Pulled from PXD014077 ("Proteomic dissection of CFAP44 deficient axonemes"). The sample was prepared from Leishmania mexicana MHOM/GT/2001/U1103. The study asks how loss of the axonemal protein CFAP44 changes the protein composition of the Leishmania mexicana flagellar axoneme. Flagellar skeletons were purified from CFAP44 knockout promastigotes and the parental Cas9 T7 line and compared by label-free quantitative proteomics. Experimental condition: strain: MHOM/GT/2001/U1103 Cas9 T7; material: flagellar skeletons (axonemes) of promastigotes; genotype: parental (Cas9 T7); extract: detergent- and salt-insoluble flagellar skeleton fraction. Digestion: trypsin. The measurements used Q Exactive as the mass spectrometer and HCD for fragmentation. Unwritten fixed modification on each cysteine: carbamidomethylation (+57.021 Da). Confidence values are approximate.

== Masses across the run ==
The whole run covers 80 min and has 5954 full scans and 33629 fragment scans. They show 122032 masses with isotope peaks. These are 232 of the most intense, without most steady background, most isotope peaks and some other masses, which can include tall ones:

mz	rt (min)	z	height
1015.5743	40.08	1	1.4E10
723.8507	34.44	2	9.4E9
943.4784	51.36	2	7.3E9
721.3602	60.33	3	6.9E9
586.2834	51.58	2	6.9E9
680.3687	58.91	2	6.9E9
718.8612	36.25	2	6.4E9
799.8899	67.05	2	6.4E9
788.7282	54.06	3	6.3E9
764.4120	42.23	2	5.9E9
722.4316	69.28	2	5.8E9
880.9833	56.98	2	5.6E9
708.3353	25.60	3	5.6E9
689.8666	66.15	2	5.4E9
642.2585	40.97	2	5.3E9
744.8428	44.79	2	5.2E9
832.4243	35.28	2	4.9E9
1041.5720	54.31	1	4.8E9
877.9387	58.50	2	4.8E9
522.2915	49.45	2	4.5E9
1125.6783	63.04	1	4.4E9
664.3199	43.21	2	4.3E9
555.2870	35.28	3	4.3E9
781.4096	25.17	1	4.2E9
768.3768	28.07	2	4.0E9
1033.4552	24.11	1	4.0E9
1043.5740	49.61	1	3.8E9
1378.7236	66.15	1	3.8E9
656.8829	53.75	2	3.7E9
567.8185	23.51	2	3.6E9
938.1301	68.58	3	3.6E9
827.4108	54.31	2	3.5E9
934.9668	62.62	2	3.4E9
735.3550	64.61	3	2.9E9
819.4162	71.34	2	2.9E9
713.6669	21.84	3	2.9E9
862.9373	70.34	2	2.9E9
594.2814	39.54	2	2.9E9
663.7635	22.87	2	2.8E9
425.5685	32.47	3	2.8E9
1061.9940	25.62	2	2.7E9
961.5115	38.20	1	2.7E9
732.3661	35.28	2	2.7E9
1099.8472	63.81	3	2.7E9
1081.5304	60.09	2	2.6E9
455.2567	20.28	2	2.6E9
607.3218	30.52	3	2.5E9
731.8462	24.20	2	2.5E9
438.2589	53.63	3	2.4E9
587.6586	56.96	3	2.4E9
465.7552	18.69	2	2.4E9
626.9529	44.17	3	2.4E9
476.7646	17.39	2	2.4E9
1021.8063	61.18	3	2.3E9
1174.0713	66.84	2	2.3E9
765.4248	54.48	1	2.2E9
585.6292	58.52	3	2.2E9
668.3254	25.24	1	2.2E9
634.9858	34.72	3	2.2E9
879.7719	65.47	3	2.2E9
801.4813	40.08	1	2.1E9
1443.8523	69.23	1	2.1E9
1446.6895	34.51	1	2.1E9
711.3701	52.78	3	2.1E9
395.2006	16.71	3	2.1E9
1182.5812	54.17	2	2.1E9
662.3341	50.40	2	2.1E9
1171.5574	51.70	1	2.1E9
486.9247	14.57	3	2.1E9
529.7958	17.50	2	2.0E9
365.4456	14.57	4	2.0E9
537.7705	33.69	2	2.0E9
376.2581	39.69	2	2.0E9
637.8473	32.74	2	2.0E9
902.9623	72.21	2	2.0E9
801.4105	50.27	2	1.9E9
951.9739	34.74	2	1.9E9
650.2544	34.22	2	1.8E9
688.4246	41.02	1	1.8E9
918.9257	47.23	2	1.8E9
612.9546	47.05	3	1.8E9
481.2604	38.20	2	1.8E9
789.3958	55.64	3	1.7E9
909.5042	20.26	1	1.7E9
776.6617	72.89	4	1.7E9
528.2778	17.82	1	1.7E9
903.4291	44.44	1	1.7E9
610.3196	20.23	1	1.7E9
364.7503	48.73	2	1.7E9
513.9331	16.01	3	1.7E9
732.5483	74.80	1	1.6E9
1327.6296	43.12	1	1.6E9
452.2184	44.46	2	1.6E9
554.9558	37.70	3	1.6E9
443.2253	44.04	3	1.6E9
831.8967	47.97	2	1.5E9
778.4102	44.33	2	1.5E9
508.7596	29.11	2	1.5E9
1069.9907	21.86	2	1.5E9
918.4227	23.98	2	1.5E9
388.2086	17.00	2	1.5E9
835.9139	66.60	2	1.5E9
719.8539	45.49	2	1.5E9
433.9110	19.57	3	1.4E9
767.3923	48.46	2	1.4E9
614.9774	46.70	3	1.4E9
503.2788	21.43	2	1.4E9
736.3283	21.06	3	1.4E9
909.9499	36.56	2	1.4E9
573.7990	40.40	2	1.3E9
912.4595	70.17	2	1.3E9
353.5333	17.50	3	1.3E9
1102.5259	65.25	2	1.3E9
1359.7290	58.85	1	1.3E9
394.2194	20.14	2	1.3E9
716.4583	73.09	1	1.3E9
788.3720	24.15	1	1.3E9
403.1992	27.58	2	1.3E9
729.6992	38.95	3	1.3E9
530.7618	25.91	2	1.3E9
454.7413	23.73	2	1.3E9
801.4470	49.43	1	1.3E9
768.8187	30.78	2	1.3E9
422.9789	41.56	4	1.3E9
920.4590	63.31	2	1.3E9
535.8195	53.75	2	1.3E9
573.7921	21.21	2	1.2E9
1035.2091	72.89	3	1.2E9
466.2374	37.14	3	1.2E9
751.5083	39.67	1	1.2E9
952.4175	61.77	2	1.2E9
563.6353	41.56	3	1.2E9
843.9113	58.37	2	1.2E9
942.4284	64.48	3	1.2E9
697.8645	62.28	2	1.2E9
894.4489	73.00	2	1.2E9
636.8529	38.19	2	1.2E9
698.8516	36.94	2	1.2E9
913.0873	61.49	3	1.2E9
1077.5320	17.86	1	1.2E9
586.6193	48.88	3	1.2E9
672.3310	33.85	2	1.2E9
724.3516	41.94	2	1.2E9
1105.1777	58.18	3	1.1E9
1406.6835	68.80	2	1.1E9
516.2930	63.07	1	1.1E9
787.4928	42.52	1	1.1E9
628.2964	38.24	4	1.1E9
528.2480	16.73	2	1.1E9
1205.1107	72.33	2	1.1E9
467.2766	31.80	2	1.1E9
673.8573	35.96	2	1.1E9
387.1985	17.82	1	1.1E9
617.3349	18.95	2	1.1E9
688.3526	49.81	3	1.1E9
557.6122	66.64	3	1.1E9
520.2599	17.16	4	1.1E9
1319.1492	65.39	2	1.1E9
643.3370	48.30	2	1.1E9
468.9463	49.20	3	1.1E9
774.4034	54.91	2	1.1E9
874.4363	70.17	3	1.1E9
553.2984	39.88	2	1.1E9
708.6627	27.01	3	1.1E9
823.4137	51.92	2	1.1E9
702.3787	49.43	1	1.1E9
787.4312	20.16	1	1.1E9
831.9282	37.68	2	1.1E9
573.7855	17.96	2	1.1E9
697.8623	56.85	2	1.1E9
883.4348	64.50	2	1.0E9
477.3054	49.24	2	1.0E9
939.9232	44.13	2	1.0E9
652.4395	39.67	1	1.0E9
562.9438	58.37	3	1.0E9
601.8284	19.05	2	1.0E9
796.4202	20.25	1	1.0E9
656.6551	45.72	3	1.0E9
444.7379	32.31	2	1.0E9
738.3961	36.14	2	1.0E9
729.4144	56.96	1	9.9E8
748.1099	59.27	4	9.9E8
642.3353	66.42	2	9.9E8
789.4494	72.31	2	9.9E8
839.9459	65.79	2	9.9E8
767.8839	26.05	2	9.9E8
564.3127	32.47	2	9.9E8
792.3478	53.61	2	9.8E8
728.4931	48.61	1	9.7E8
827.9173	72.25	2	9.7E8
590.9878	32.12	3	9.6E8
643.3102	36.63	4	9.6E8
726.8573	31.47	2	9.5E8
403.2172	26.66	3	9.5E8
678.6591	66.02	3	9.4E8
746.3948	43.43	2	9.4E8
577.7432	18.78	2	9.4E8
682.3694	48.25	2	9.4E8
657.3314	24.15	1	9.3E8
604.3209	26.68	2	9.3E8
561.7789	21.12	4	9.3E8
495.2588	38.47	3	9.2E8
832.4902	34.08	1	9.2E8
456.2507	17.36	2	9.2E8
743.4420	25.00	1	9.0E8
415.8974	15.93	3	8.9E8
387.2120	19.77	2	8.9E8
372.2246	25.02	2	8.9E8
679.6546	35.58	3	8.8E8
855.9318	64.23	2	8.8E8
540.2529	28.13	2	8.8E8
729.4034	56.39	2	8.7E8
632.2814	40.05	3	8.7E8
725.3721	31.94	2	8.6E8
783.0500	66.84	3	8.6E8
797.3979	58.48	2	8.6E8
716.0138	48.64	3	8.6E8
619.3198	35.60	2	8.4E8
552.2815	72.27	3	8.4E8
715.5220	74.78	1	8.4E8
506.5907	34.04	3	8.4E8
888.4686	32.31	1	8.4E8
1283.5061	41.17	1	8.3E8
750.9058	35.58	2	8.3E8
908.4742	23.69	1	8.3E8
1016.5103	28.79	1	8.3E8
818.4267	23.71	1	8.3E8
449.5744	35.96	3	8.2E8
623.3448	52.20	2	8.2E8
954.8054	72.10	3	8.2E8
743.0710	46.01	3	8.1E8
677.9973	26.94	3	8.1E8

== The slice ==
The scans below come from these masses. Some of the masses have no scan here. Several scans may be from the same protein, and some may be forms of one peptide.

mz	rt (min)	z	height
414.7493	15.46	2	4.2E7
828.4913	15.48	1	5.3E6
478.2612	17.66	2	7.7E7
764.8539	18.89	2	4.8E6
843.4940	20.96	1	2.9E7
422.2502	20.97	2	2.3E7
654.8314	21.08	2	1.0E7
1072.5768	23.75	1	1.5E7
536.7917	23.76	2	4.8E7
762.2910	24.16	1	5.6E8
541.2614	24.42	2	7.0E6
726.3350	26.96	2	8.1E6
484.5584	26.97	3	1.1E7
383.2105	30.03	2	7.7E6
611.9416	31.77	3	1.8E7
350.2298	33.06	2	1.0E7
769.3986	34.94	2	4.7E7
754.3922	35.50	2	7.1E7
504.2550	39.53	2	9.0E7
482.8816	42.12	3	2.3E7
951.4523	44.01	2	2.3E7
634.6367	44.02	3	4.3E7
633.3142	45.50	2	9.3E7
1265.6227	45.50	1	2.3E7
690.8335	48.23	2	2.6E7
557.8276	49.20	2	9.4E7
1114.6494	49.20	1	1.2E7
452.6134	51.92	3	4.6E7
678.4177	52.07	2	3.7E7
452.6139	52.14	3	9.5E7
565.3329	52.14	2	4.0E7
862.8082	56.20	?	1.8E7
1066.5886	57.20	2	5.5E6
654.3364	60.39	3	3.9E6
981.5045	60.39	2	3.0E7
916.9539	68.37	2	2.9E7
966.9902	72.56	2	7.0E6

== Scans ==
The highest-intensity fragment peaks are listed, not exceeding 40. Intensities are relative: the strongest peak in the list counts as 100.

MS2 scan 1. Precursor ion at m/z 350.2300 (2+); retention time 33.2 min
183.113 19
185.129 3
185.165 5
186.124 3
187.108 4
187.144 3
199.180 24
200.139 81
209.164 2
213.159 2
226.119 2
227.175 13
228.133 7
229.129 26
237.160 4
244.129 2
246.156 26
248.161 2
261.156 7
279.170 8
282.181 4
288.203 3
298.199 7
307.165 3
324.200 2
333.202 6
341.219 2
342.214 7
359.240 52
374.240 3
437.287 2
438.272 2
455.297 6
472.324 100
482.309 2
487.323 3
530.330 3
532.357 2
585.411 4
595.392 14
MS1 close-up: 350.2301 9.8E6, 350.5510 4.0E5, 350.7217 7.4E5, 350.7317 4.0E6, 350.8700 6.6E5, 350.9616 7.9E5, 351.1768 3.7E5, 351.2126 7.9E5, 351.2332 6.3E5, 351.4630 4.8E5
Sequence: unidentified

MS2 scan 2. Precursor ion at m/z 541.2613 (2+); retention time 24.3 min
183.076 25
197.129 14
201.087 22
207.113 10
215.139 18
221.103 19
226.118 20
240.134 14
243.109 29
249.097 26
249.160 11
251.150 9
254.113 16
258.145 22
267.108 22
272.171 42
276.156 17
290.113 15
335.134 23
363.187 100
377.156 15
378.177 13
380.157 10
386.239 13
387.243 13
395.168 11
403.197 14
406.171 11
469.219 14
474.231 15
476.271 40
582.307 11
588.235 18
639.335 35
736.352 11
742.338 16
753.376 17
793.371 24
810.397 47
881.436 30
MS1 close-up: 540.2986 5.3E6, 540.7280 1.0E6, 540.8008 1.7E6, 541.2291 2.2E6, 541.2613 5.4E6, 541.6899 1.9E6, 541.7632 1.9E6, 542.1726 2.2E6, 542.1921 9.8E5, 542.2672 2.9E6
Sequence: EAAGNYLSEK
How sure: 99%
Next best: nothing close
From: 6-phosphogluconate dehydrogenase, decarboxylating (LMXM_34_3340, E9B6L3)
Peaks accounted for: 363.187 y3, 810.397 y7, 476.271 y4, 639.335 y5, 881.436 y8, 243.109 int. AGN, 183.076 b2-H2O, 793.371 y7-NH3, 335.134 int. GNY, 258.145 y2-H2O, 201.087 b2, 588.235 b6-H2O, 276.156 y2, 753.376 y6, 254.113 b3-H2O, 406.171 int. AGNY, 736.352 y6-NH3

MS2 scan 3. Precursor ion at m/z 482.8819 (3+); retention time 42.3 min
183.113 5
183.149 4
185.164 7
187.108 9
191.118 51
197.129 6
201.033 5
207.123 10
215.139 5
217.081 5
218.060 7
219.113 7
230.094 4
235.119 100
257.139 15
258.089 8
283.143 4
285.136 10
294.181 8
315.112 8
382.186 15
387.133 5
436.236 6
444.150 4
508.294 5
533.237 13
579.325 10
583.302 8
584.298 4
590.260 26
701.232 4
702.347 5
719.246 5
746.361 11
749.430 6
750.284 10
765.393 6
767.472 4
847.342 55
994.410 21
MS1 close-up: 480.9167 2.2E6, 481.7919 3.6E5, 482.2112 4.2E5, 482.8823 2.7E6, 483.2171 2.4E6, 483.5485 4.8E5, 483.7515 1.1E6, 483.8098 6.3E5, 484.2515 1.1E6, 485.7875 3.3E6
Sequence: AFPHFPCGPCEK
How sure: 99%
Next best: nothing close
From: 6-phosphogluconate dehydrogenase, decarboxylating (LMXM_34_3340, E9B6L3)
Peaks accounted for: 847.342 y7, 191.118 a2, 590.260 y5, 994.410 y8, 382.186 int. FPH, 533.237 y4, 750.284 y6, 315.112 int. PCG, 219.113 b2, 387.133 int. PCE, 444.150 int. GPCE, 701.232 int. PCGPCE

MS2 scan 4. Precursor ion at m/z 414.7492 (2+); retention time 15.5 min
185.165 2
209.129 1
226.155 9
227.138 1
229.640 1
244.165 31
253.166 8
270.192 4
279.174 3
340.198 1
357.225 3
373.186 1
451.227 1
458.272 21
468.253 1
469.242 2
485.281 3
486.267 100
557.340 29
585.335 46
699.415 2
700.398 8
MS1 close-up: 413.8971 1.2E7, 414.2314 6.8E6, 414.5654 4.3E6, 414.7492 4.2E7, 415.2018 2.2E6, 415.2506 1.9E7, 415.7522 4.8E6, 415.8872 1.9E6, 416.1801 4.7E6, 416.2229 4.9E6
Sequence: LRSEVPK
How sure: 99%
Next best: nothing close
From: 40S ribosomal protein S25 (LMXM_33_0440, E9B4L2)
Peaks accounted for: 486.267 b4, 585.335 b5, 244.165 y2, 557.340 a5, 458.272 a4, 226.155 y2-H2O, 253.166 b2-NH3, 270.192 b2, 357.225 b3, 469.242 b4-NH3, 340.198 b3-NH3, 227.138 y2-NH3, 468.253 b4-H2O

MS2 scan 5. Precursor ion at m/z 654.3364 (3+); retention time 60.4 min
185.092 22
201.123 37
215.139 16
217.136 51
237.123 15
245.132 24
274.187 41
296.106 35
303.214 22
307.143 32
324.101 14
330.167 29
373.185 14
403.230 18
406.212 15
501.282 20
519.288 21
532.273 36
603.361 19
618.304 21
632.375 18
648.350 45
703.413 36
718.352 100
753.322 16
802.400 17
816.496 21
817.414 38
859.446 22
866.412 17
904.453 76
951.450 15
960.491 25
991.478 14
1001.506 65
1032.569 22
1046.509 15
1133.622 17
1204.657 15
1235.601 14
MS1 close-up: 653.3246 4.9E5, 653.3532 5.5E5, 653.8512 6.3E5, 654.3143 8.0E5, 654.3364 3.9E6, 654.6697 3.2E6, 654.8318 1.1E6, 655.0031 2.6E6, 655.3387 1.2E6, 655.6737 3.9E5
Sequence: KGPAFFPGGTPSVWEEVR
How sure: 99%
Next best: nothing close
From: 6-phosphogluconate dehydrogenase, decarboxylating (LMXM_34_3340, E9B6L3)
Peaks accounted for: 718.352 y5, 904.453 y7, 1001.506 y8, 648.350 b6, 274.187 y2, 817.414 y6, 532.273 y4, 960.491 b10, 859.446 b9, 185.092 int. PS, 501.282 b5, 403.230 y3, 373.185 int. SVW
Probable second peptide in the scan: SLELLDTMVCK [z=2] - 201.123 b2, 307.143 y2, 330.167 b3, 406.212 y3, 753.322 y6, 866.412 y7

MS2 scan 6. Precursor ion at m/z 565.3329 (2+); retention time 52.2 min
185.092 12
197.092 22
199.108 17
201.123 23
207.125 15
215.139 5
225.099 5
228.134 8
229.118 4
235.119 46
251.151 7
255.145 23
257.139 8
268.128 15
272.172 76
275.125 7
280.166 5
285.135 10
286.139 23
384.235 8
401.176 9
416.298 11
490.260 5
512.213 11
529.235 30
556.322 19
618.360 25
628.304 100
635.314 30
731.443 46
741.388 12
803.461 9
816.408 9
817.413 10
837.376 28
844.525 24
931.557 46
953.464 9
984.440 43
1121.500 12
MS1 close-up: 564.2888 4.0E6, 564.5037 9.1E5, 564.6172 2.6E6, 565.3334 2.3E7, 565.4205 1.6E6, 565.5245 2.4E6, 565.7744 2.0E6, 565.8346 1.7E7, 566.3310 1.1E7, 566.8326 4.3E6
Sequence: TPSIISDRLK
How sure: 99%
Next best: nothing close
From: 40S ribosomal protein S25 (LMXM_33_0440, E9B4L2)
Peaks accounted for: 731.443 y6, 931.557 y8, 618.360 y5, 844.525 y7, 286.139 b3, 556.322 prec-H2O(2+), 199.108 b2, 268.128 b3-H2O, 416.298 y3

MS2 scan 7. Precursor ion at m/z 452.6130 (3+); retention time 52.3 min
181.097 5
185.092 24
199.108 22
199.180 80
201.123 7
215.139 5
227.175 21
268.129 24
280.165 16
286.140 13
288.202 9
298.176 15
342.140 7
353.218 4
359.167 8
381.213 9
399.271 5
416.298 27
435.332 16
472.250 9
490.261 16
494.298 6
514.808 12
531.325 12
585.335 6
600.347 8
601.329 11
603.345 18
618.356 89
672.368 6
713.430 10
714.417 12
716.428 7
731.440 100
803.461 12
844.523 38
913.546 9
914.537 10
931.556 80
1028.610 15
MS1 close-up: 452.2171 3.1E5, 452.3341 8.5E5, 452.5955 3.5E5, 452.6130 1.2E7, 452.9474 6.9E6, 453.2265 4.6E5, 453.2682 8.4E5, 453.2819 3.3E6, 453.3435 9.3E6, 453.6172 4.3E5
Relative to scan 6, this peptide measures about 226.17 Da heavier. The two peak together, so the shorter may have broken off the longer in the ion source. The peaks in common include scan 6's y3, y5, y6, y7 and y8.
Sequence: LITPSIISDRLK
How sure: 99%
Next best: nothing close
From: 40S ribosomal protein S25 (LMXM_33_0440, E9B4L2)
Peaks accounted for: 731.440 y6, 618.356 y5, 931.556 y8, 199.180 a2, 844.523 y7, 416.298 y3, 185.092 int. PS, 268.129 int. TPS-H2O, 199.108 int. TP, 227.175 b2, 280.165 int. PSI-H2O, 1028.610 y9, 298.176 int. PSI, 286.140 int. TPS, 514.808 y9(2+), 714.417 y6-NH3, 531.325 y4, 601.329 y5-NH3, 914.537 y8-NH3, 713.430 y6-H2O, 472.250 int. ISDR, 913.546 y8-H2O, 359.167 int. SDR, 600.347 y5-H2O, 201.123 int. SI, 494.298 b5-H2O, 215.139 int. IT, 181.097 int. TP-H2O, 399.271 y3-NH3

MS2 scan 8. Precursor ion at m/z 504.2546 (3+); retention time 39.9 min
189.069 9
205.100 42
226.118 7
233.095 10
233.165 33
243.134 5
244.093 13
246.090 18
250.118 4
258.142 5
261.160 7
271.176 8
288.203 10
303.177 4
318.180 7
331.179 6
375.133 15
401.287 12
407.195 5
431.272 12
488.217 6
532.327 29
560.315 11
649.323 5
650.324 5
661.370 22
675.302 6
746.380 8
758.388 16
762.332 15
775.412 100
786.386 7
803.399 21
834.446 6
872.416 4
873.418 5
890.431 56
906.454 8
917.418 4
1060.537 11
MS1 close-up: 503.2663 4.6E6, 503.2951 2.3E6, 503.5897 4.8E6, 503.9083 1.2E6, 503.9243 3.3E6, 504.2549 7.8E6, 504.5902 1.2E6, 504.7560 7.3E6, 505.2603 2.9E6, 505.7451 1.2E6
Sequence: FLGMGISGGEEGARK picked at isotope +2
How sure: 90%
Next best: nothing close
From: 6-phosphogluconate dehydrogenase, decarboxylating (LMXM_34_3340, E9B6L3)
Peaks accounted for: 890.431 y9, 233.165 a2, 803.399 y8, 246.090 int. GMG, 244.093 int. GGE, 431.272 y4, 1060.537 y11, 560.315 y5, 746.380 y7, 261.160 b2, 318.180 b3, 873.418 y9-H2O 13C, 872.416 y9-H2O

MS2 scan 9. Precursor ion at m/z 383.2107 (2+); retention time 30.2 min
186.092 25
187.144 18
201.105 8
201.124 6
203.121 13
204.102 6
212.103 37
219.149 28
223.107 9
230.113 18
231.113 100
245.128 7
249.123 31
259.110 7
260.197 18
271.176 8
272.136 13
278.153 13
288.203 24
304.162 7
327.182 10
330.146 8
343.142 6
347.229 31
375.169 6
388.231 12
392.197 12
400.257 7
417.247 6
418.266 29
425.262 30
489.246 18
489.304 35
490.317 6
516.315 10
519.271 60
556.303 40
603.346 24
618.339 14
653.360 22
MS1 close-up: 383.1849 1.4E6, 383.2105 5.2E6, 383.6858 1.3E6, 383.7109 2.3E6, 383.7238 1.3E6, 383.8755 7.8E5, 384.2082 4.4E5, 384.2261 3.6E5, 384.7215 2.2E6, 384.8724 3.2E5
Sequence: EFAASLK
How sure: 85%
Next best: anything else (15%)
From: 6-phosphogluconate dehydrogenase, decarboxylating (LMXM_34_3340, E9B6L3)
Peaks accounted for: 212.103 int. AAS-H2O, 489.304 y5, 347.229 y3, 249.123 a2, 418.266 y4, 260.197 y2, 230.113 int. AAS, 330.146 b3-H2O, 259.110 b2-H2O, 400.257 y4-H2O, 201.124 y4-NH3(2+)

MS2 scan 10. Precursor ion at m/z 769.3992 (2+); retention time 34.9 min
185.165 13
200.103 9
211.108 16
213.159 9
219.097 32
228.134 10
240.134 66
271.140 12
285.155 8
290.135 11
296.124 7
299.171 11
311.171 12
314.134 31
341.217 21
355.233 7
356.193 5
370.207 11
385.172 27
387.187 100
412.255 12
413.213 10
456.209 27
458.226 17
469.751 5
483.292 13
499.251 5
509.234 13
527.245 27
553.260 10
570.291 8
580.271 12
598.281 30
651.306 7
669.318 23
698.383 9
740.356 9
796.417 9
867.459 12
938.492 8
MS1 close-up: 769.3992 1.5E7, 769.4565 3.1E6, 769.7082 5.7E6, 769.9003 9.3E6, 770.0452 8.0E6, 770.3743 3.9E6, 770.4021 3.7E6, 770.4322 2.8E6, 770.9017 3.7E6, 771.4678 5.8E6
Sequence: IVQAAPTDAAAAAPAAE
How sure: 99%
Next best: nothing close
From: a variant or close relative of 40S ribosomal protein S25 (LMXM_33_0440, E9B4L2)
Peaks accounted for: 387.187 y4, 240.134 int. AAP, 219.097 y2, 314.134 int. PTD, 385.172 int. APTD, 456.209 int. PTDAA, 527.245 int. PTDAAA, 341.217 b3, 458.226 y5, 483.292 b5, 185.165 a2, 412.255 b4, 271.140 int. QAA, 311.171 int. AAAP, 867.459 b9, 290.135 y3, 299.171 int. VQA, 370.207 int. VQAA, 796.417 b8, 213.159 b2, 938.492 b10, 285.155 int. AAAA, 296.124 int. PTD-H2O

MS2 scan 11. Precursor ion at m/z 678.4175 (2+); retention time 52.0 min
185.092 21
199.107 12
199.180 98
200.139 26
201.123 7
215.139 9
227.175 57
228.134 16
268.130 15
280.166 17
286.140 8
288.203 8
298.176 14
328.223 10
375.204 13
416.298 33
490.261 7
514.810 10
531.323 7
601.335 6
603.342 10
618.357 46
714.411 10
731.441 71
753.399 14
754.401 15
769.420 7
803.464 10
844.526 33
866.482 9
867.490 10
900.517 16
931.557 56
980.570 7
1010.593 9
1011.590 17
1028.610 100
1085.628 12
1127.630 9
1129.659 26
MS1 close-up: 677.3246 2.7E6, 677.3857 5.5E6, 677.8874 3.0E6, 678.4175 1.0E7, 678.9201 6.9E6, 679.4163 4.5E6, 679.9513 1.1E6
The same neutral mass as scan 7, at another charge and at about the same time. Shared peaks include scan 7's y3, y4, y5, y6, y7, y8, y9 and y9(2+).
Sequence: LITPSIISDRLK
How sure: 99%
Next best: nothing close
From: 40S ribosomal protein S25 (LMXM_33_0440, E9B4L2)
Peaks accounted for: 1028.610 y9, 199.180 a2, 731.441 y6, 227.175 b2, 931.557 y8, 618.357 y5, 844.526 y7, 416.298 y3, 1129.659 y10, 185.092 int. PS, 280.166 int. PSI-H2O, 1011.590 y9-NH3, 268.130 int. TPS-H2O, 298.176 int. PSI, 199.107 int. TP, 514.810 y9(2+), 328.223 b3, 714.411 y6-NH3, 1010.593 y9-H2O, 215.139 int. IT, 286.140 int. TPS, 531.323 y4, 201.123 int. SI, 601.335 y5-NH3

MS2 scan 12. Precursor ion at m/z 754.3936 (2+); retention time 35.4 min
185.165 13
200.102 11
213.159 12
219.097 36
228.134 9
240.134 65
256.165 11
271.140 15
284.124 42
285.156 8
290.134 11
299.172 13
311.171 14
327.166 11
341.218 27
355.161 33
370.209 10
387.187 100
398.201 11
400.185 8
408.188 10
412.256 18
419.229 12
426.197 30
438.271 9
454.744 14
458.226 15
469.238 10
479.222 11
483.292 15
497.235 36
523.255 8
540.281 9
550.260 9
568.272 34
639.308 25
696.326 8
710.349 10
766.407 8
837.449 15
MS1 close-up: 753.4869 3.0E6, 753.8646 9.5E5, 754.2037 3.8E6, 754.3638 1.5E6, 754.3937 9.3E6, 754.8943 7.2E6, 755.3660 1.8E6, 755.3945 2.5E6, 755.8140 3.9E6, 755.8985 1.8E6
Sequence: IVQAAPADAAAAAPAAE
How sure: 99%
Next best: nothing close
From: 40S ribosomal protein S25 (LMXM_33_0440, E9B4L2)
Peaks accounted for: 387.187 y4, 240.134 int. AAP, 284.124 int. PAD, 219.097 y2, 497.235 int. PADAAA, 355.161 int. APAD, 426.197 int. PADAA, 341.218 b3, 412.256 b4, 271.140 int. QAA, 837.449 b9, 483.292 b5, 458.226 y5, 311.171 int. AAPA, 299.172 int. VQA, 185.165 a2, 213.159 b2, 290.134 y3, 370.209 int. VQAA, 766.407 b8, 285.156 int. AAAA

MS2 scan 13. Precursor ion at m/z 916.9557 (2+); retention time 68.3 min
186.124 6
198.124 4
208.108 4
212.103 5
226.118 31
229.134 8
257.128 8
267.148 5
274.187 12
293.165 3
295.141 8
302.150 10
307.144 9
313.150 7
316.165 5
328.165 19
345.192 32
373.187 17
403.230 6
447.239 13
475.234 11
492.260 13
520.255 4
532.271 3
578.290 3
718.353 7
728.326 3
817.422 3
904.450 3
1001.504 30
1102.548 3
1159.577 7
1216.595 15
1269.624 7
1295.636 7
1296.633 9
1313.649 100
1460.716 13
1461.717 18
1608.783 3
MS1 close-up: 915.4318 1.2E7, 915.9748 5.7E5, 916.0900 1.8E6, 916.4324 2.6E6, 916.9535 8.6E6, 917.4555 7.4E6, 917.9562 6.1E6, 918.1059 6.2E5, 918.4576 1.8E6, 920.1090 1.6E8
Relative to scan 5, the neutral mass is about 128.09 Da lighter. The peaks in common include scan 5's y2, y3, y4, y5, y6, y7 and y8. Shifted by that mass: scan 5's b5 to 373.187 (b4 here), b6 to 520.255 (b5 here).
Sequence: GPAFFPGGTPSVWEEVR
How sure: 99%
Next best: nothing close
From: 6-phosphogluconate dehydrogenase, decarboxylating (LMXM_34_3340, E9B6L3)
Peaks accounted for: 1313.649 y12, 345.192 a4, 226.118 b3, 1001.504 y8, 1461.717 y13 13C, 373.187 b4, 1216.595 y11, 492.260 a5, 1460.716 y13, 274.187 y2, 302.150 int. FPG, 1296.633 y12-H2O 13C, 295.141 int. FF, 313.150 int. PGGT, 718.353 y5, 1159.577 y10, 1295.636 y12-H2O, 403.230 y3, 212.103 int. PGG, 267.148 int. FF-CO, 316.165 int. PAF, 198.124 a3, 520.255 b5, 208.108 b3-H2O, 532.271 y4, 904.450 y7, 1102.548 y9, 817.422 y6, 728.326 int. PSVWEE

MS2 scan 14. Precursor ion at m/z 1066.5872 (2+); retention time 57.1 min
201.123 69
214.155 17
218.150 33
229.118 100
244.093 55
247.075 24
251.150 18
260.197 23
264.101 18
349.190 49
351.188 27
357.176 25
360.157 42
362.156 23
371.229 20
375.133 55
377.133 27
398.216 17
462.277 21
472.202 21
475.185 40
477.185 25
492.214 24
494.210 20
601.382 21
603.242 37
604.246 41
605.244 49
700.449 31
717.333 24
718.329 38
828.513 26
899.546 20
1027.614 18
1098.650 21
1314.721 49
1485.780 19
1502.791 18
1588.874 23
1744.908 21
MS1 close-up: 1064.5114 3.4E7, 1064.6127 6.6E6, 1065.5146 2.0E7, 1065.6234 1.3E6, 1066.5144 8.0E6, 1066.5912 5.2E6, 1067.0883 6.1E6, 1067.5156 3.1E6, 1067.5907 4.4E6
Sequence: RAFILVQAGAATDSTIEQLK
How sure: 99%
Next best: nothing close
From: 6-phosphogluconate dehydrogenase, decarboxylating (LMXM_34_3340, E9B6L3)
Peaks accounted for: 1314.721 b13, 700.449 b6, 828.513 b7, 260.197 y2, 601.382 b5, 1744.908 b17, 1098.650 b11, 371.229 y3-NH3, 899.546 b8, 1485.780 b15-NH3, 1502.791 b15, 1027.614 b10

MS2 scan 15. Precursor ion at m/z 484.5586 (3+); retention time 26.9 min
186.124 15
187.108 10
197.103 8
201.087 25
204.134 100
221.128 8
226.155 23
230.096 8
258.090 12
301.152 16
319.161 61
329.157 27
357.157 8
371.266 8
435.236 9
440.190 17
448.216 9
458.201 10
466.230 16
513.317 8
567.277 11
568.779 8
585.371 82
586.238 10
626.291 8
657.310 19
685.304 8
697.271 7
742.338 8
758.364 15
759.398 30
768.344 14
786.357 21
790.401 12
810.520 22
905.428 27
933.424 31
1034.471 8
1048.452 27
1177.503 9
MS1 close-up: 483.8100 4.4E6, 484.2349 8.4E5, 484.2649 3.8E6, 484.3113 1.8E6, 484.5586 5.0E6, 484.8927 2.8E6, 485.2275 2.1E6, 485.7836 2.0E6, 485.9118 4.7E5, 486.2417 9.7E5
Sequence: AEDGRPCVTFN(+0.98)GK
How sure: 99%
Next best: nothing close
From: 6-phosphogluconate dehydrogenase, decarboxylating (LMXM_34_3340, E9B6L3)
Peaks accounted for: 204.134 y2, 319.161 y3, 329.157 int. DGR, 201.087 b2, 466.230 y4, 301.152 y3-H2O, 186.124 y2-H2O, 567.277 y5, 187.108 y2-NH3, 458.201 int. EDGR, 448.216 y4-H2O, 568.779 y10(2+), 357.157 int. PCV, 626.291 b6

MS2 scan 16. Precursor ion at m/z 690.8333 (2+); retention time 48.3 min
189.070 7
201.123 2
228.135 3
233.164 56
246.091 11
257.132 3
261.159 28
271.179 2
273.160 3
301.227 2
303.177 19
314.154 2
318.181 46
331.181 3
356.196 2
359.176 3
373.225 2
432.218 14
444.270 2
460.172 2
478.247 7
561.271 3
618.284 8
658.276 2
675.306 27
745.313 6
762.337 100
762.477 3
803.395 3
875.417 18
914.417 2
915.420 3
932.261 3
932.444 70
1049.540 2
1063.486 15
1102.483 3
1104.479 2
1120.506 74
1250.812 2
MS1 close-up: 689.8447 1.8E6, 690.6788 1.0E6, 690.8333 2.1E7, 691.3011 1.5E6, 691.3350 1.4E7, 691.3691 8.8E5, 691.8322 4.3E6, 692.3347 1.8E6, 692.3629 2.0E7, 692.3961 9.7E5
Sequence: FLGMGISGGEEGAR
How sure: 99%
Next best: nothing close
From: 6-phosphogluconate dehydrogenase, decarboxylating (LMXM_34_3340, E9B6L3)
Peaks accounted for: 762.337 y8, 1120.506 y12, 932.444 y10, 233.164 a2, 318.181 b3, 261.159 b2, 675.306 y7, 303.177 y3, 875.417 y9, 1063.486 y11, 432.218 y4, 246.091 int. GMG, 618.284 y6, 189.070 int. GM, 745.313 y8-NH3, 915.420 y10-NH3, 359.176 int. LGMG, 201.123 int. IS, 658.276 y7-NH3

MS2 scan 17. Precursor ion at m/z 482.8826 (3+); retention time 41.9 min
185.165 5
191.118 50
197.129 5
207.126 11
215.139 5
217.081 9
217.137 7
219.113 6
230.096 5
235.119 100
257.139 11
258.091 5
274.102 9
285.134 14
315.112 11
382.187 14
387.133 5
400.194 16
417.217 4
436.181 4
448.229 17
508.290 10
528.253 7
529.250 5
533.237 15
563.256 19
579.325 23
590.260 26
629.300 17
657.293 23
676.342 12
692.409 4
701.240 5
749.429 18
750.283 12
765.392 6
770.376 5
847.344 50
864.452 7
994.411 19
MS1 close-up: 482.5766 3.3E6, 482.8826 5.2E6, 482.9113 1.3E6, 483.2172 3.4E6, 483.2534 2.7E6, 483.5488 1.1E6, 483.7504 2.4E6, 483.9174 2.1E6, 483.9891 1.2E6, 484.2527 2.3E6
Same precursor as scan 3 and at about the same time. Shared peaks include that scan's b2, y4, y5, y6, y7 and y8.
Sequence: AFPHFPCGPCEK
How sure: 99%
Next best: nothing close
From: 6-phosphogluconate dehydrogenase, decarboxylating (LMXM_34_3340, E9B6L3)
Peaks accounted for: 847.344 y7, 191.118 a2, 590.260 y5, 994.411 y8, 533.237 y4, 382.187 int. FPH, 750.283 y6, 315.112 int. PCG, 219.113 b2, 701.240 int. PCGPCE, 387.133 int. PCE, 436.181 y3
Probable second peptide in the scan: TDGLAGLYR [z=2] - 217.081 b2, 274.102 b3, 508.290 y4, 579.325 y5, 692.409 y6, 749.429 y7, 864.452 y8

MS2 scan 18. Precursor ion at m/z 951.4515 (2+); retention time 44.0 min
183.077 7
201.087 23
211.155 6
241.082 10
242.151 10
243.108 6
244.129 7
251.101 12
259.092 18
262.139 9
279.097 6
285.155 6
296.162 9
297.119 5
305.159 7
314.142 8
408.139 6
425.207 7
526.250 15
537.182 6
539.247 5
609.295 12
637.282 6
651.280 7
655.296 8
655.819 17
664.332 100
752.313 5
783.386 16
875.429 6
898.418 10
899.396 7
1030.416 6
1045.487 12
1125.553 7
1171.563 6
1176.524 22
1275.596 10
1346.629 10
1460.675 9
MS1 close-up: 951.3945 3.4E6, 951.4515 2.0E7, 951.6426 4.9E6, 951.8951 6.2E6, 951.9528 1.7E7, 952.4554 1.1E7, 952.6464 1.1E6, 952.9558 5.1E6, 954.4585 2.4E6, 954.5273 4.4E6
Sequence: EALQNAVMFDKETYDK
How sure: 99%
Next best: nothing close
From: 40S ribosomal protein S25 (LMXM_33_0440, E9B4L2)
Peaks accounted for: 201.087 b2, 1176.524 y9, 783.386 y6, 526.250 y4, 1045.487 y8, 251.101 int. YD-CO, 609.295 b6-H2O, 1275.596 y10, 242.151 int. LQ, 898.418 y7, 1346.629 y11, 296.162 b3-H2O, 262.139 y2, 1460.675 y12, 655.296 y5, 425.207 y3, 244.129 y2-H2O, 183.077 b2-H2O, 285.155 int. NAV, 243.108 int. QN, 637.282 y5-H2O, 279.097 int. YD, 539.247 b5-NH3

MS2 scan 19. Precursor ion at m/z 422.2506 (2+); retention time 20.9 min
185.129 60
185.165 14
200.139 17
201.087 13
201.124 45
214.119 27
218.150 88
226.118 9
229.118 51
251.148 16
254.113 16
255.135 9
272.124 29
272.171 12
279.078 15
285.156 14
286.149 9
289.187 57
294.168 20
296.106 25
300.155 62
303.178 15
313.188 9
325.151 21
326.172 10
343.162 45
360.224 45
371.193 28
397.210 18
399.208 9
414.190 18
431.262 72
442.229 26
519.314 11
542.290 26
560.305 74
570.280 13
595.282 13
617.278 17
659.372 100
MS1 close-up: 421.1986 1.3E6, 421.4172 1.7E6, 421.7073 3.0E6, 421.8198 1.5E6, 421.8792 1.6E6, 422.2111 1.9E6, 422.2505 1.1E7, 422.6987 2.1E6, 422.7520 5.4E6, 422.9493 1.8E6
Sequence: AIVEAAAAK
How sure: 99%
Next best: nothing close
From: 6-phosphogluconate dehydrogenase, decarboxylating (LMXM_34_3340, E9B6L3)
Peaks accounted for: 659.372 y7, 218.150 y2, 560.305 y6, 431.262 y5, 300.155 int. VEA, 185.129 b2, 289.187 y3, 229.118 int. VE, 201.124 y2-NH3, 360.224 y4, 343.162 int. EAAA, 272.124 int. EAA, 371.193 int. VEAA, 214.119 int. AAA, 542.290 y6-H2O, 200.139 y2-H2O, 254.113 int. EAA-H2O, 285.156 int. AAAA, 201.087 int. EA

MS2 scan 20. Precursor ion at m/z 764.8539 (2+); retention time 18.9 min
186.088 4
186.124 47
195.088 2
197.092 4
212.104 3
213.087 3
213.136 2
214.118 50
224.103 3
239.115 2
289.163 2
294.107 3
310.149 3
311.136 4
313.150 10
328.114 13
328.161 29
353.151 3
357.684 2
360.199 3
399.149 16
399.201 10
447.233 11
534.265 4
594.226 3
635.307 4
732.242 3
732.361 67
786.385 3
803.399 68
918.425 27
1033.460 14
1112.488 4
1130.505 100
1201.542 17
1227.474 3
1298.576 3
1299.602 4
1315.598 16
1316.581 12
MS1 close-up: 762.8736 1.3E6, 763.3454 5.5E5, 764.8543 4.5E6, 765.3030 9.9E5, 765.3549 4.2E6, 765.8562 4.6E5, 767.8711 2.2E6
Sequence: NVNAPDDAPTSSANR
How sure: 99%
Next best: nothing close
From: Major facilitator superfamily (MFS) profile domain-containing protein (LMXM_22_1050, E9AVT7)
Peaks accounted for: 1130.505 y11, 803.399 y8, 732.361 y7, 214.118 b2, 186.124 a2, 328.161 b3, 918.425 y9, 1201.542 y12, 1315.598 y13, 399.149 int. APDD, 1033.460 y10, 328.114 int. PDD, 447.233 y4, 399.201 b4, 534.265 y5, 1112.488 y11-H2O, 186.088 int. NA, 635.307 y6, 311.136 b3-NH3, 197.092 b2-NH3, 786.385 y8-NH3, 213.087 int. PD, 360.199 y3, 1298.576 y13-NH3, 310.149 b3-H2O, 289.163 y2, 357.684 y7-H2O(2+)

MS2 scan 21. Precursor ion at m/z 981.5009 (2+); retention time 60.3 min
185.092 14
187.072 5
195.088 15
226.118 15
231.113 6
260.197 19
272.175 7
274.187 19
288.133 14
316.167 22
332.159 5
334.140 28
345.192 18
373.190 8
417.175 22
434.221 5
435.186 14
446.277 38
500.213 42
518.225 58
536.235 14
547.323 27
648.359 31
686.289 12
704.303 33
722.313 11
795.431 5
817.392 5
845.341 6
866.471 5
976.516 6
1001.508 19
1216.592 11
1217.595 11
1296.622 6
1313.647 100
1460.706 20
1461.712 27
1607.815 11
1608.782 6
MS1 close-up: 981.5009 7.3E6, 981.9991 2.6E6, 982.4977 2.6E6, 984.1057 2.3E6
Sequence: KGPAFFPGGTPSVWEEVR picked at isotope +1
How sure: 90%
Next best: nothing close
From: 6-phosphogluconate dehydrogenase, decarboxylating (LMXM_34_3340, E9B6L3)
Peaks accounted for: 1313.647 y12, 648.359 b6, 1461.712 y13 13C, 316.167 int. PAF, 1460.706 y13, 1001.508 y8, 274.187 y2, 226.118 int. GPA, 1217.595 y11 13C, 1607.815 y14, 1216.592 y11, 1296.622 y12-NH3

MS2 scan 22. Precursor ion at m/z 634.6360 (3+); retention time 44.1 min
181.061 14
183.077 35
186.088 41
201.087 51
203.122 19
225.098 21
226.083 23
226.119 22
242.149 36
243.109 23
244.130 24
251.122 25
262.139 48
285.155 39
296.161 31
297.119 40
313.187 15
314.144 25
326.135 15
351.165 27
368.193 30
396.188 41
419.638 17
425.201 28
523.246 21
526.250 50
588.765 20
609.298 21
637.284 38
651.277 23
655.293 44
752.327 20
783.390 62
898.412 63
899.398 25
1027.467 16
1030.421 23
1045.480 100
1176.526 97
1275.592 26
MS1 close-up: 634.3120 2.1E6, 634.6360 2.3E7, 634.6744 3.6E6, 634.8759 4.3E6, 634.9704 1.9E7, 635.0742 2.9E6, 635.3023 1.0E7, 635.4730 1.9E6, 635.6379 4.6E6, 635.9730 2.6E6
Same neutral mass as scan 18, in a different charge state and at about the same time. The peaks in common include that scan's y3, y4, y5, y6, y7, y8, y9 and y10.
Sequence: EALQNAVMFDKETYDK
How sure: 99%
Next best: nothing close
From: 40S ribosomal protein S25 (LMXM_33_0440, E9B4L2)
Peaks accounted for: 1045.480 y8, 1176.526 y9, 898.412 y7, 783.390 y6, 201.087 b2, 526.250 y4, 262.139 y2, 655.293 y5, 186.088 int. NA, 285.155 int. NAV, 637.284 y5-H2O, 242.149 int. LQ, 183.077 b2-H2O, 296.161 b3-H2O, 425.201 y3, 1275.592 y10, 314.144 int. QNA, 244.130 y2-H2O, 243.109 int. QN, 523.246 y8(2+), 609.298 b6-H2O, 588.765 y9(2+), 1027.467 y8-H2O, 313.187 int. ALQ

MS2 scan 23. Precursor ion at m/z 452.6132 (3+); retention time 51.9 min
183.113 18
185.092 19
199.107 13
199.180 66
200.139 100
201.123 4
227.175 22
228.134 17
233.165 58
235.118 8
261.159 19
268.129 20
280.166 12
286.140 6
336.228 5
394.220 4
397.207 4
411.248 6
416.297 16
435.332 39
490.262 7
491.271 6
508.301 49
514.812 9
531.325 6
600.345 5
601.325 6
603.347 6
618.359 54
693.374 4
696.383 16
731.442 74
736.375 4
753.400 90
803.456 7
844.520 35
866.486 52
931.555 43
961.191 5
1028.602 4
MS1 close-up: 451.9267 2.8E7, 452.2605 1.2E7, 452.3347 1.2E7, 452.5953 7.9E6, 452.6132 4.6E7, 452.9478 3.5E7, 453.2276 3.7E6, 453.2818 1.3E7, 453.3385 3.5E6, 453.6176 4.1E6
The same precursor as scan 7 and at about the same time. The peaks in common include that scan's y3, y4, y5, y6, y7, y8, y9 and y9(2+).
Sequence: LITPSIISDRLK
How sure: 99%
Next best: nothing close
From: 40S ribosomal protein S25 (LMXM_33_0440, E9B4L2)
Peaks accounted for: 200.139 y3-NH3(2+), 731.442 y6, 199.180 a2, 618.359 y5, 931.555 y8, 844.520 y7, 227.175 b2, 268.129 int. TPS-H2O, 185.092 int. PS, 183.113 int. SI-H2O, 416.297 y3, 199.107 int. TP, 514.812 y9(2+), 601.325 y5-NH3, 531.325 y4, 286.140 int. TPS, 600.345 y5-H2O, 201.123 int. SI, 1028.602 y9
Probable second peptide in the scan: NIFLIGSTPHVR [z=3] - 228.134 b2, 411.248 y3, 508.301 y4, 753.400 y7, 866.486 y8

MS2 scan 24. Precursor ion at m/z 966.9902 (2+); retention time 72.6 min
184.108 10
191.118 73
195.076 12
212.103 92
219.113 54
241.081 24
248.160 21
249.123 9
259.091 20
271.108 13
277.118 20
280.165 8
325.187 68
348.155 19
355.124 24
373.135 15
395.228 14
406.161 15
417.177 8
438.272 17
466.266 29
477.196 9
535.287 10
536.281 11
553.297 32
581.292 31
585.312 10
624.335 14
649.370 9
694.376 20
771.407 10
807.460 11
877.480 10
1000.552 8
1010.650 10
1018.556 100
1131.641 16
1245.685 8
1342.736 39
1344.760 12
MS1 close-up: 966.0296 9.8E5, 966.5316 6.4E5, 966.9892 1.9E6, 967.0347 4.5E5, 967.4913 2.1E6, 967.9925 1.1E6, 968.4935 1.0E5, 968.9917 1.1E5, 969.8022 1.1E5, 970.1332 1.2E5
Sequence: AFEENPNLPNLLDAFTK
How sure: 99%
Next best: nothing close
From: 6-phosphogluconate dehydrogenase, decarboxylating (LMXM_34_3340, E9B6L3)
Peaks accounted for: 1018.556 y9, 212.103 int. NP, 191.118 a2, 325.187 int. PNL, 219.113 b2, 1342.736 y12, 553.297 int. PNLLD, 581.292 y5, 466.266 y4, 241.081 int. EE-H2O, 355.124 int. EEN-H2O, 248.160 y2, 259.091 int. EE, 694.376 y6, 277.118 int. FE, 348.155 b3, 438.272 int. LPNL, 1131.641 y10, 373.135 int. EEN, 406.161 int. FEE, 624.335 int. PNLLDA, 395.228 y3, 807.460 y7, 536.281 int. PNLPN, 184.108 int. NP-CO, 249.123 int. FT, 649.370 int. PNLPNL, 477.196 b4, 1245.685 y11, 1000.552 y9-H2O

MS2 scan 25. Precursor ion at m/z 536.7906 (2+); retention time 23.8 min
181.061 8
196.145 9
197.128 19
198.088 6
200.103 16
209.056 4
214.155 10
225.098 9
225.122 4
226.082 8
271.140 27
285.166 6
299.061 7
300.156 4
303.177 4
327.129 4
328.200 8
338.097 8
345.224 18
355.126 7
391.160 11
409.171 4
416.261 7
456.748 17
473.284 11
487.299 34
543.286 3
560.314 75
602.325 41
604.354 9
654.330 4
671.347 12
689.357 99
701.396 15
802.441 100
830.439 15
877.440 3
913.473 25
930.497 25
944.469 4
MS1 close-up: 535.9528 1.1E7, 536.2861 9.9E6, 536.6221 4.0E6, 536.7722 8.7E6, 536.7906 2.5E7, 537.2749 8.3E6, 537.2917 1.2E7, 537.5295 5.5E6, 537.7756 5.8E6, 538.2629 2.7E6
Sequence: AAQLESQGLR
How sure: 99%
Next best: nothing close
From: 6-phosphogluconate dehydrogenase, decarboxylating (LMXM_34_3340, E9B6L3)
Peaks accounted for: 802.441 y7, 689.357 y6, 560.314 y5, 271.140 b3, 930.497 y8, 913.473 y8-NH3, 345.224 y3, 456.748 y8-H2O(2+), 200.103 int. AQ, 671.347 y6-H2O, 473.284 y4, 328.200 y3-NH3, 543.286 y5-NH3
Probable second peptide in the scan: QNEVDALQR [z=2] - 303.177 y2, 416.261 y3, 487.299 y4, 602.325 y5, 701.396 y6, 830.439 y7

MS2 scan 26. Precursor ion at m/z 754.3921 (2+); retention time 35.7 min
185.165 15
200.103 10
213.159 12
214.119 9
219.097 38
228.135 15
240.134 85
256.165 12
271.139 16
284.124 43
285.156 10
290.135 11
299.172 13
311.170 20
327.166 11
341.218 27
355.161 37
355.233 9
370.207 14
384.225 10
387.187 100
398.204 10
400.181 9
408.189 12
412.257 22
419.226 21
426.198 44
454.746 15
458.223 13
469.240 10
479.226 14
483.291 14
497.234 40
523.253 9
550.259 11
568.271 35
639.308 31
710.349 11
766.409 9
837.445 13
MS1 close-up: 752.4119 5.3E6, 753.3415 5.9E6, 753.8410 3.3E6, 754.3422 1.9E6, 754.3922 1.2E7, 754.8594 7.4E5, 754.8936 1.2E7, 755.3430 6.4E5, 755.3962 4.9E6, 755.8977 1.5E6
The same precursor as scan 12 and at about the same time. The peaks in common include scan 12's b4, b5, b8, b9, y2, y3, y4 and y5.
Sequence: IVQAAPADAAAAAPAAE
How sure: 99%
Next best: nothing close
From: 40S ribosomal protein S25 (LMXM_33_0440, E9B4L2)
Peaks accounted for: 387.187 y4, 240.134 int. AAP, 426.198 int. PADAA, 284.124 int. PAD, 497.234 int. PADAAA, 219.097 y2, 355.161 int. APAD, 341.218 b3, 412.257 b4, 311.170 int. AAPA, 271.139 int. QAA, 185.165 a2, 370.207 int. VQAA, 483.291 b5, 458.223 y5, 299.172 int. VQA, 837.445 b9, 213.159 b2, 290.135 y3, 285.156 int. AAAA, 214.119 int. AAA, 766.409 b8

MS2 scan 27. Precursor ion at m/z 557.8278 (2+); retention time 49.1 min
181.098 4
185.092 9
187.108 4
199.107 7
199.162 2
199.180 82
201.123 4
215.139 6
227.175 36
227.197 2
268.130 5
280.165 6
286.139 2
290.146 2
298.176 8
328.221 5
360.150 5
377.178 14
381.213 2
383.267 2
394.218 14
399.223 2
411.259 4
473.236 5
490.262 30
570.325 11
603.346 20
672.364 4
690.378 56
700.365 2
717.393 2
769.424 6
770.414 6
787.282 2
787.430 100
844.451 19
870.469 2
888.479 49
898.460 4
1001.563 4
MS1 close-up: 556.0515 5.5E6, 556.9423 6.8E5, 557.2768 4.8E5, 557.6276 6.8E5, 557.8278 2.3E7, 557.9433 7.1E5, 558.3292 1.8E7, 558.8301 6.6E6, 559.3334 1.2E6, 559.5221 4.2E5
Relative to scan 7, the neutral mass is about 241.18 Da lighter. Shared peaks include that scan's b2. Moved by the same mass: that scan's y4 to 290.146 (y2 here), y5 to 377.178 (y3 here), y6 to 490.262 (y4 here), y7 to 603.346 (y5 here), y8 to 690.378 (y6 here).
Sequence: LITPSIISDR
How sure: 99%
Next best: nothing close
From: 40S ribosomal protein S25 (LMXM_33_0440, E9B4L2)
Peaks accounted for: 787.430 y7, 199.180 a2, 690.378 y6, 888.479 y8, 227.175 b2, 490.262 y4, 603.346 y5, 377.178 y3, 394.218 y7(2+), 185.092 int. PS, 298.176 int. PSI, 199.107 int. TP, 280.165 int. PSI-H2O, 215.139 int. IT, 769.424 y7-H2O, 473.236 y4-NH3, 328.221 b3, 360.150 y3-NH3, 268.130 int. TPS-H2O, 1001.563 y9, 181.098 int. TP-H2O, 411.259 int. PSII, 672.364 y6-H2O, 201.123 int. SI, 286.139 int. TPS, 870.469 y8-H2O, 290.146 y2, 399.223 int. ITPS

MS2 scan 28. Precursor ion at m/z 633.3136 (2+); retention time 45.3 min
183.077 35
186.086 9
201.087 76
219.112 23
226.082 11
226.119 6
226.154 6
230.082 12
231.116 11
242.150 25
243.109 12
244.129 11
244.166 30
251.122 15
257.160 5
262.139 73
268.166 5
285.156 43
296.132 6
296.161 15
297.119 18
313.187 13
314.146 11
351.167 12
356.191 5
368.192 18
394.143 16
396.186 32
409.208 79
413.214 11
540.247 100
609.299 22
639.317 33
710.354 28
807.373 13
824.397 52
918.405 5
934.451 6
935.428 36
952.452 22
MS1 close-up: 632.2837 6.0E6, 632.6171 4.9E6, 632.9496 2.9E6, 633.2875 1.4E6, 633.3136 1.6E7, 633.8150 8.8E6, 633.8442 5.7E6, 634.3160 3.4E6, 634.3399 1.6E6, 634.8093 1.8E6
Against scan 22, this peptide measures about 636.27 Da lighter. Shared peaks include scan 22's b2 and y2. Moved by the same mass: scan 22's y8 to 409.208 (y3 here), y9 to 540.247 (y4 here), y10 to 639.317 (y5 here).
Sequence: EALQNAVMFDK
How sure: 99%
Next best: nothing close
From: 40S ribosomal protein S25 (LMXM_33_0440, E9B4L2)
Peaks accounted for: 540.247 y4, 409.208 y3, 201.087 b2, 262.139 y2, 824.397 y7, 285.156 int. NAV, 935.428 y8-NH3, 183.077 b2-H2O, 639.317 y5, 710.354 y6, 242.150 int. LQ, 952.452 y8, 609.299 b6-H2O, 394.143 int. MFD, 296.161 b3-H2O, 807.373 y7-NH3, 313.187 int. ALQ, 243.109 int. QN, 314.146 int. QNA, 244.129 y2-H2O, 413.214 int. QNAV, 231.116 int. VM, 186.086 int. NA, 934.451 y8-H2O, 356.191 int. LQN

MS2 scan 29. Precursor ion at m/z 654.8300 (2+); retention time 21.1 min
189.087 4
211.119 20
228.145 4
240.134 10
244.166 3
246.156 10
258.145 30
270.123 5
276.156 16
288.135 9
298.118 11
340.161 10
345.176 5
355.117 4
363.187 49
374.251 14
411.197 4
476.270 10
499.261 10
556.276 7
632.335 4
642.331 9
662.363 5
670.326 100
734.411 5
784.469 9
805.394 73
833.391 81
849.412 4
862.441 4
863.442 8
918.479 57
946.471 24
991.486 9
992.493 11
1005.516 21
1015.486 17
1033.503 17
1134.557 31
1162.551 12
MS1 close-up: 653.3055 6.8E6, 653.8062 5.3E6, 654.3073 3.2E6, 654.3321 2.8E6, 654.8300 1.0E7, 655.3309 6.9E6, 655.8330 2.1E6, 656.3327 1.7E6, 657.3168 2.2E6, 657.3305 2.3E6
Compared with scan 2, this peptide measures about 227.14 Da heavier. Recurring here: that scan's y2, y3 and y4.
Sequence: AREAAGNYLSEK
How sure: 99%
Next best: nothing close
From: 6-phosphogluconate dehydrogenase, decarboxylating (LMXM_34_3340, E9B6L3)
Peaks accounted for: 670.326 b7, 833.391 b8, 805.394 a8, 918.479 a9, 363.187 y3, 1134.557 a11, 258.145 y2-H2O, 946.471 b9, 1005.516 a10, 211.119 b2-NH3, 1015.486 b10-H2O, 1033.503 b10, 276.156 y2, 1162.551 b11, 340.161 b3-NH3, 476.270 y4, 499.261 b5, 642.331 a7, 556.276 b6, 345.176 y3-H2O, 411.197 b4-NH3, 228.145 b2

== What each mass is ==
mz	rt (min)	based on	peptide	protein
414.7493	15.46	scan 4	LRSEVPK	40S ribosomal protein S25 (E9B4L2)
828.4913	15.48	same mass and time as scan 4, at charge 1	LRSEVPK	40S ribosomal protein S25 (E9B4L2)
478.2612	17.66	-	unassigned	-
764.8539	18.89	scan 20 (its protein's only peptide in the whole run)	NVNAPDDAPTSSANR	Major facilitator superfamily (MFS) profile domain-containing protein (E9AVT7) (rests on one peptide)
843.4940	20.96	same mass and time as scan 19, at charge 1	AIVEAAAAK	6-phosphogluconate dehydrogenase, decarboxylating (E9B6L3)
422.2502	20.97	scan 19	AIVEAAAAK	6-phosphogluconate dehydrogenase, decarboxylating (E9B6L3)
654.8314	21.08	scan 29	AREAAGNYLSEK	6-phosphogluconate dehydrogenase, decarboxylating (E9B6L3)
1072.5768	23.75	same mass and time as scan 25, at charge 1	AAQLESQGLR	6-phosphogluconate dehydrogenase, decarboxylating (E9B6L3)
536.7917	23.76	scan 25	AAQLESQGLR	6-phosphogluconate dehydrogenase, decarboxylating (E9B6L3)
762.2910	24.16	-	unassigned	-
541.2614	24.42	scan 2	EAAGNYLSEK	6-phosphogluconate dehydrogenase, decarboxylating (E9B6L3)
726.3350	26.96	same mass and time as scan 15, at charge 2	AEDGRPCVTFN(+0.98)GK	6-phosphogluconate dehydrogenase, decarboxylating (E9B6L3)
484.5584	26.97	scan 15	AEDGRPCVTFN(+0.98)GK	6-phosphogluconate dehydrogenase, decarboxylating (E9B6L3)
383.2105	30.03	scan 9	EFAASLK	6-phosphogluconate dehydrogenase, decarboxylating (E9B6L3)
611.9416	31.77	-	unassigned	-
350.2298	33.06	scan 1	unassigned	-
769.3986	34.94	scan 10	IVQAAPTDAAAAAPAAE	a variant or close relative of 40S ribosomal protein S25 (E9B4L2)
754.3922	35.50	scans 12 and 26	IVQAAPADAAAAAPAAE	40S ribosomal protein S25 (E9B4L2)
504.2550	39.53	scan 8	FLGMGISGGEEGARK picked at isotope +2	6-phosphogluconate dehydrogenase, decarboxylating (E9B6L3)
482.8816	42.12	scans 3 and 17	AFPHFPCGPCEK	6-phosphogluconate dehydrogenase, decarboxylating (E9B6L3)
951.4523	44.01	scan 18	EALQNAVMFDKETYDK	40S ribosomal protein S25 (E9B4L2)
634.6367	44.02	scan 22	EALQNAVMFDKETYDK	40S ribosomal protein S25 (E9B4L2)
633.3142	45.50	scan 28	EALQNAVMFDK	40S ribosomal protein S25 (E9B4L2)
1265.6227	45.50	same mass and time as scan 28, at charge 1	EALQNAVMFDK	40S ribosomal protein S25 (E9B4L2)
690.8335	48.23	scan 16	FLGMGISGGEEGAR	6-phosphogluconate dehydrogenase, decarboxylating (E9B6L3)
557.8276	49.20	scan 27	LITPSIISDR	40S ribosomal protein S25 (E9B4L2)
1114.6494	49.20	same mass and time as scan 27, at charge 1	LITPSIISDR	40S ribosomal protein S25 (E9B4L2)
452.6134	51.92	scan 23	LITPSIISDRLK	40S ribosomal protein S25 (E9B4L2)
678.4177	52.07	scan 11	LITPSIISDRLK	40S ribosomal protein S25 (E9B4L2)
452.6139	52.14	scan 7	LITPSIISDRLK	40S ribosomal protein S25 (E9B4L2)
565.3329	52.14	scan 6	TPSIISDRLK	40S ribosomal protein S25 (E9B4L2)
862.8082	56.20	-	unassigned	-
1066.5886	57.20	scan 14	RAFILVQAGAATDSTIEQLK	6-phosphogluconate dehydrogenase, decarboxylating (E9B6L3)
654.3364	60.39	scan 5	KGPAFFPGGTPSVWEEVR	6-phosphogluconate dehydrogenase, decarboxylating (E9B6L3)
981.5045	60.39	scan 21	KGPAFFPGGTPSVWEEVR picked at isotope +1	6-phosphogluconate dehydrogenase, decarboxylating (E9B6L3)
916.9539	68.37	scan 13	GPAFFPGGTPSVWEEVR	6-phosphogluconate dehydrogenase, decarboxylating (E9B6L3)
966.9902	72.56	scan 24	AFEENPNLPNLLDAFTK	6-phosphogluconate dehydrogenase, decarboxylating (E9B6L3)

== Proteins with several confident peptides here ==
- Scans 2, 3, 5, 8, 9, 13, 14, 15, 16, 17, 19, 21, 24, 25 and 29: 13 peptides of 6-phosphogluconate dehydrogenase, decarboxylating (LMXM_34_3340, E9B6L3). These scans cover residues 62-68, 72-91, 115-178, 244-255, 305-316 and 386-402 of its 479 residues.
- Scans 4, 6, 7, 10, 11, 12, 18, 22, 23, 26, 27 and 28: 8 peptides of 40S ribosomal protein S25 (LMXM_33_0440, E9B4L2) or of its close relatives.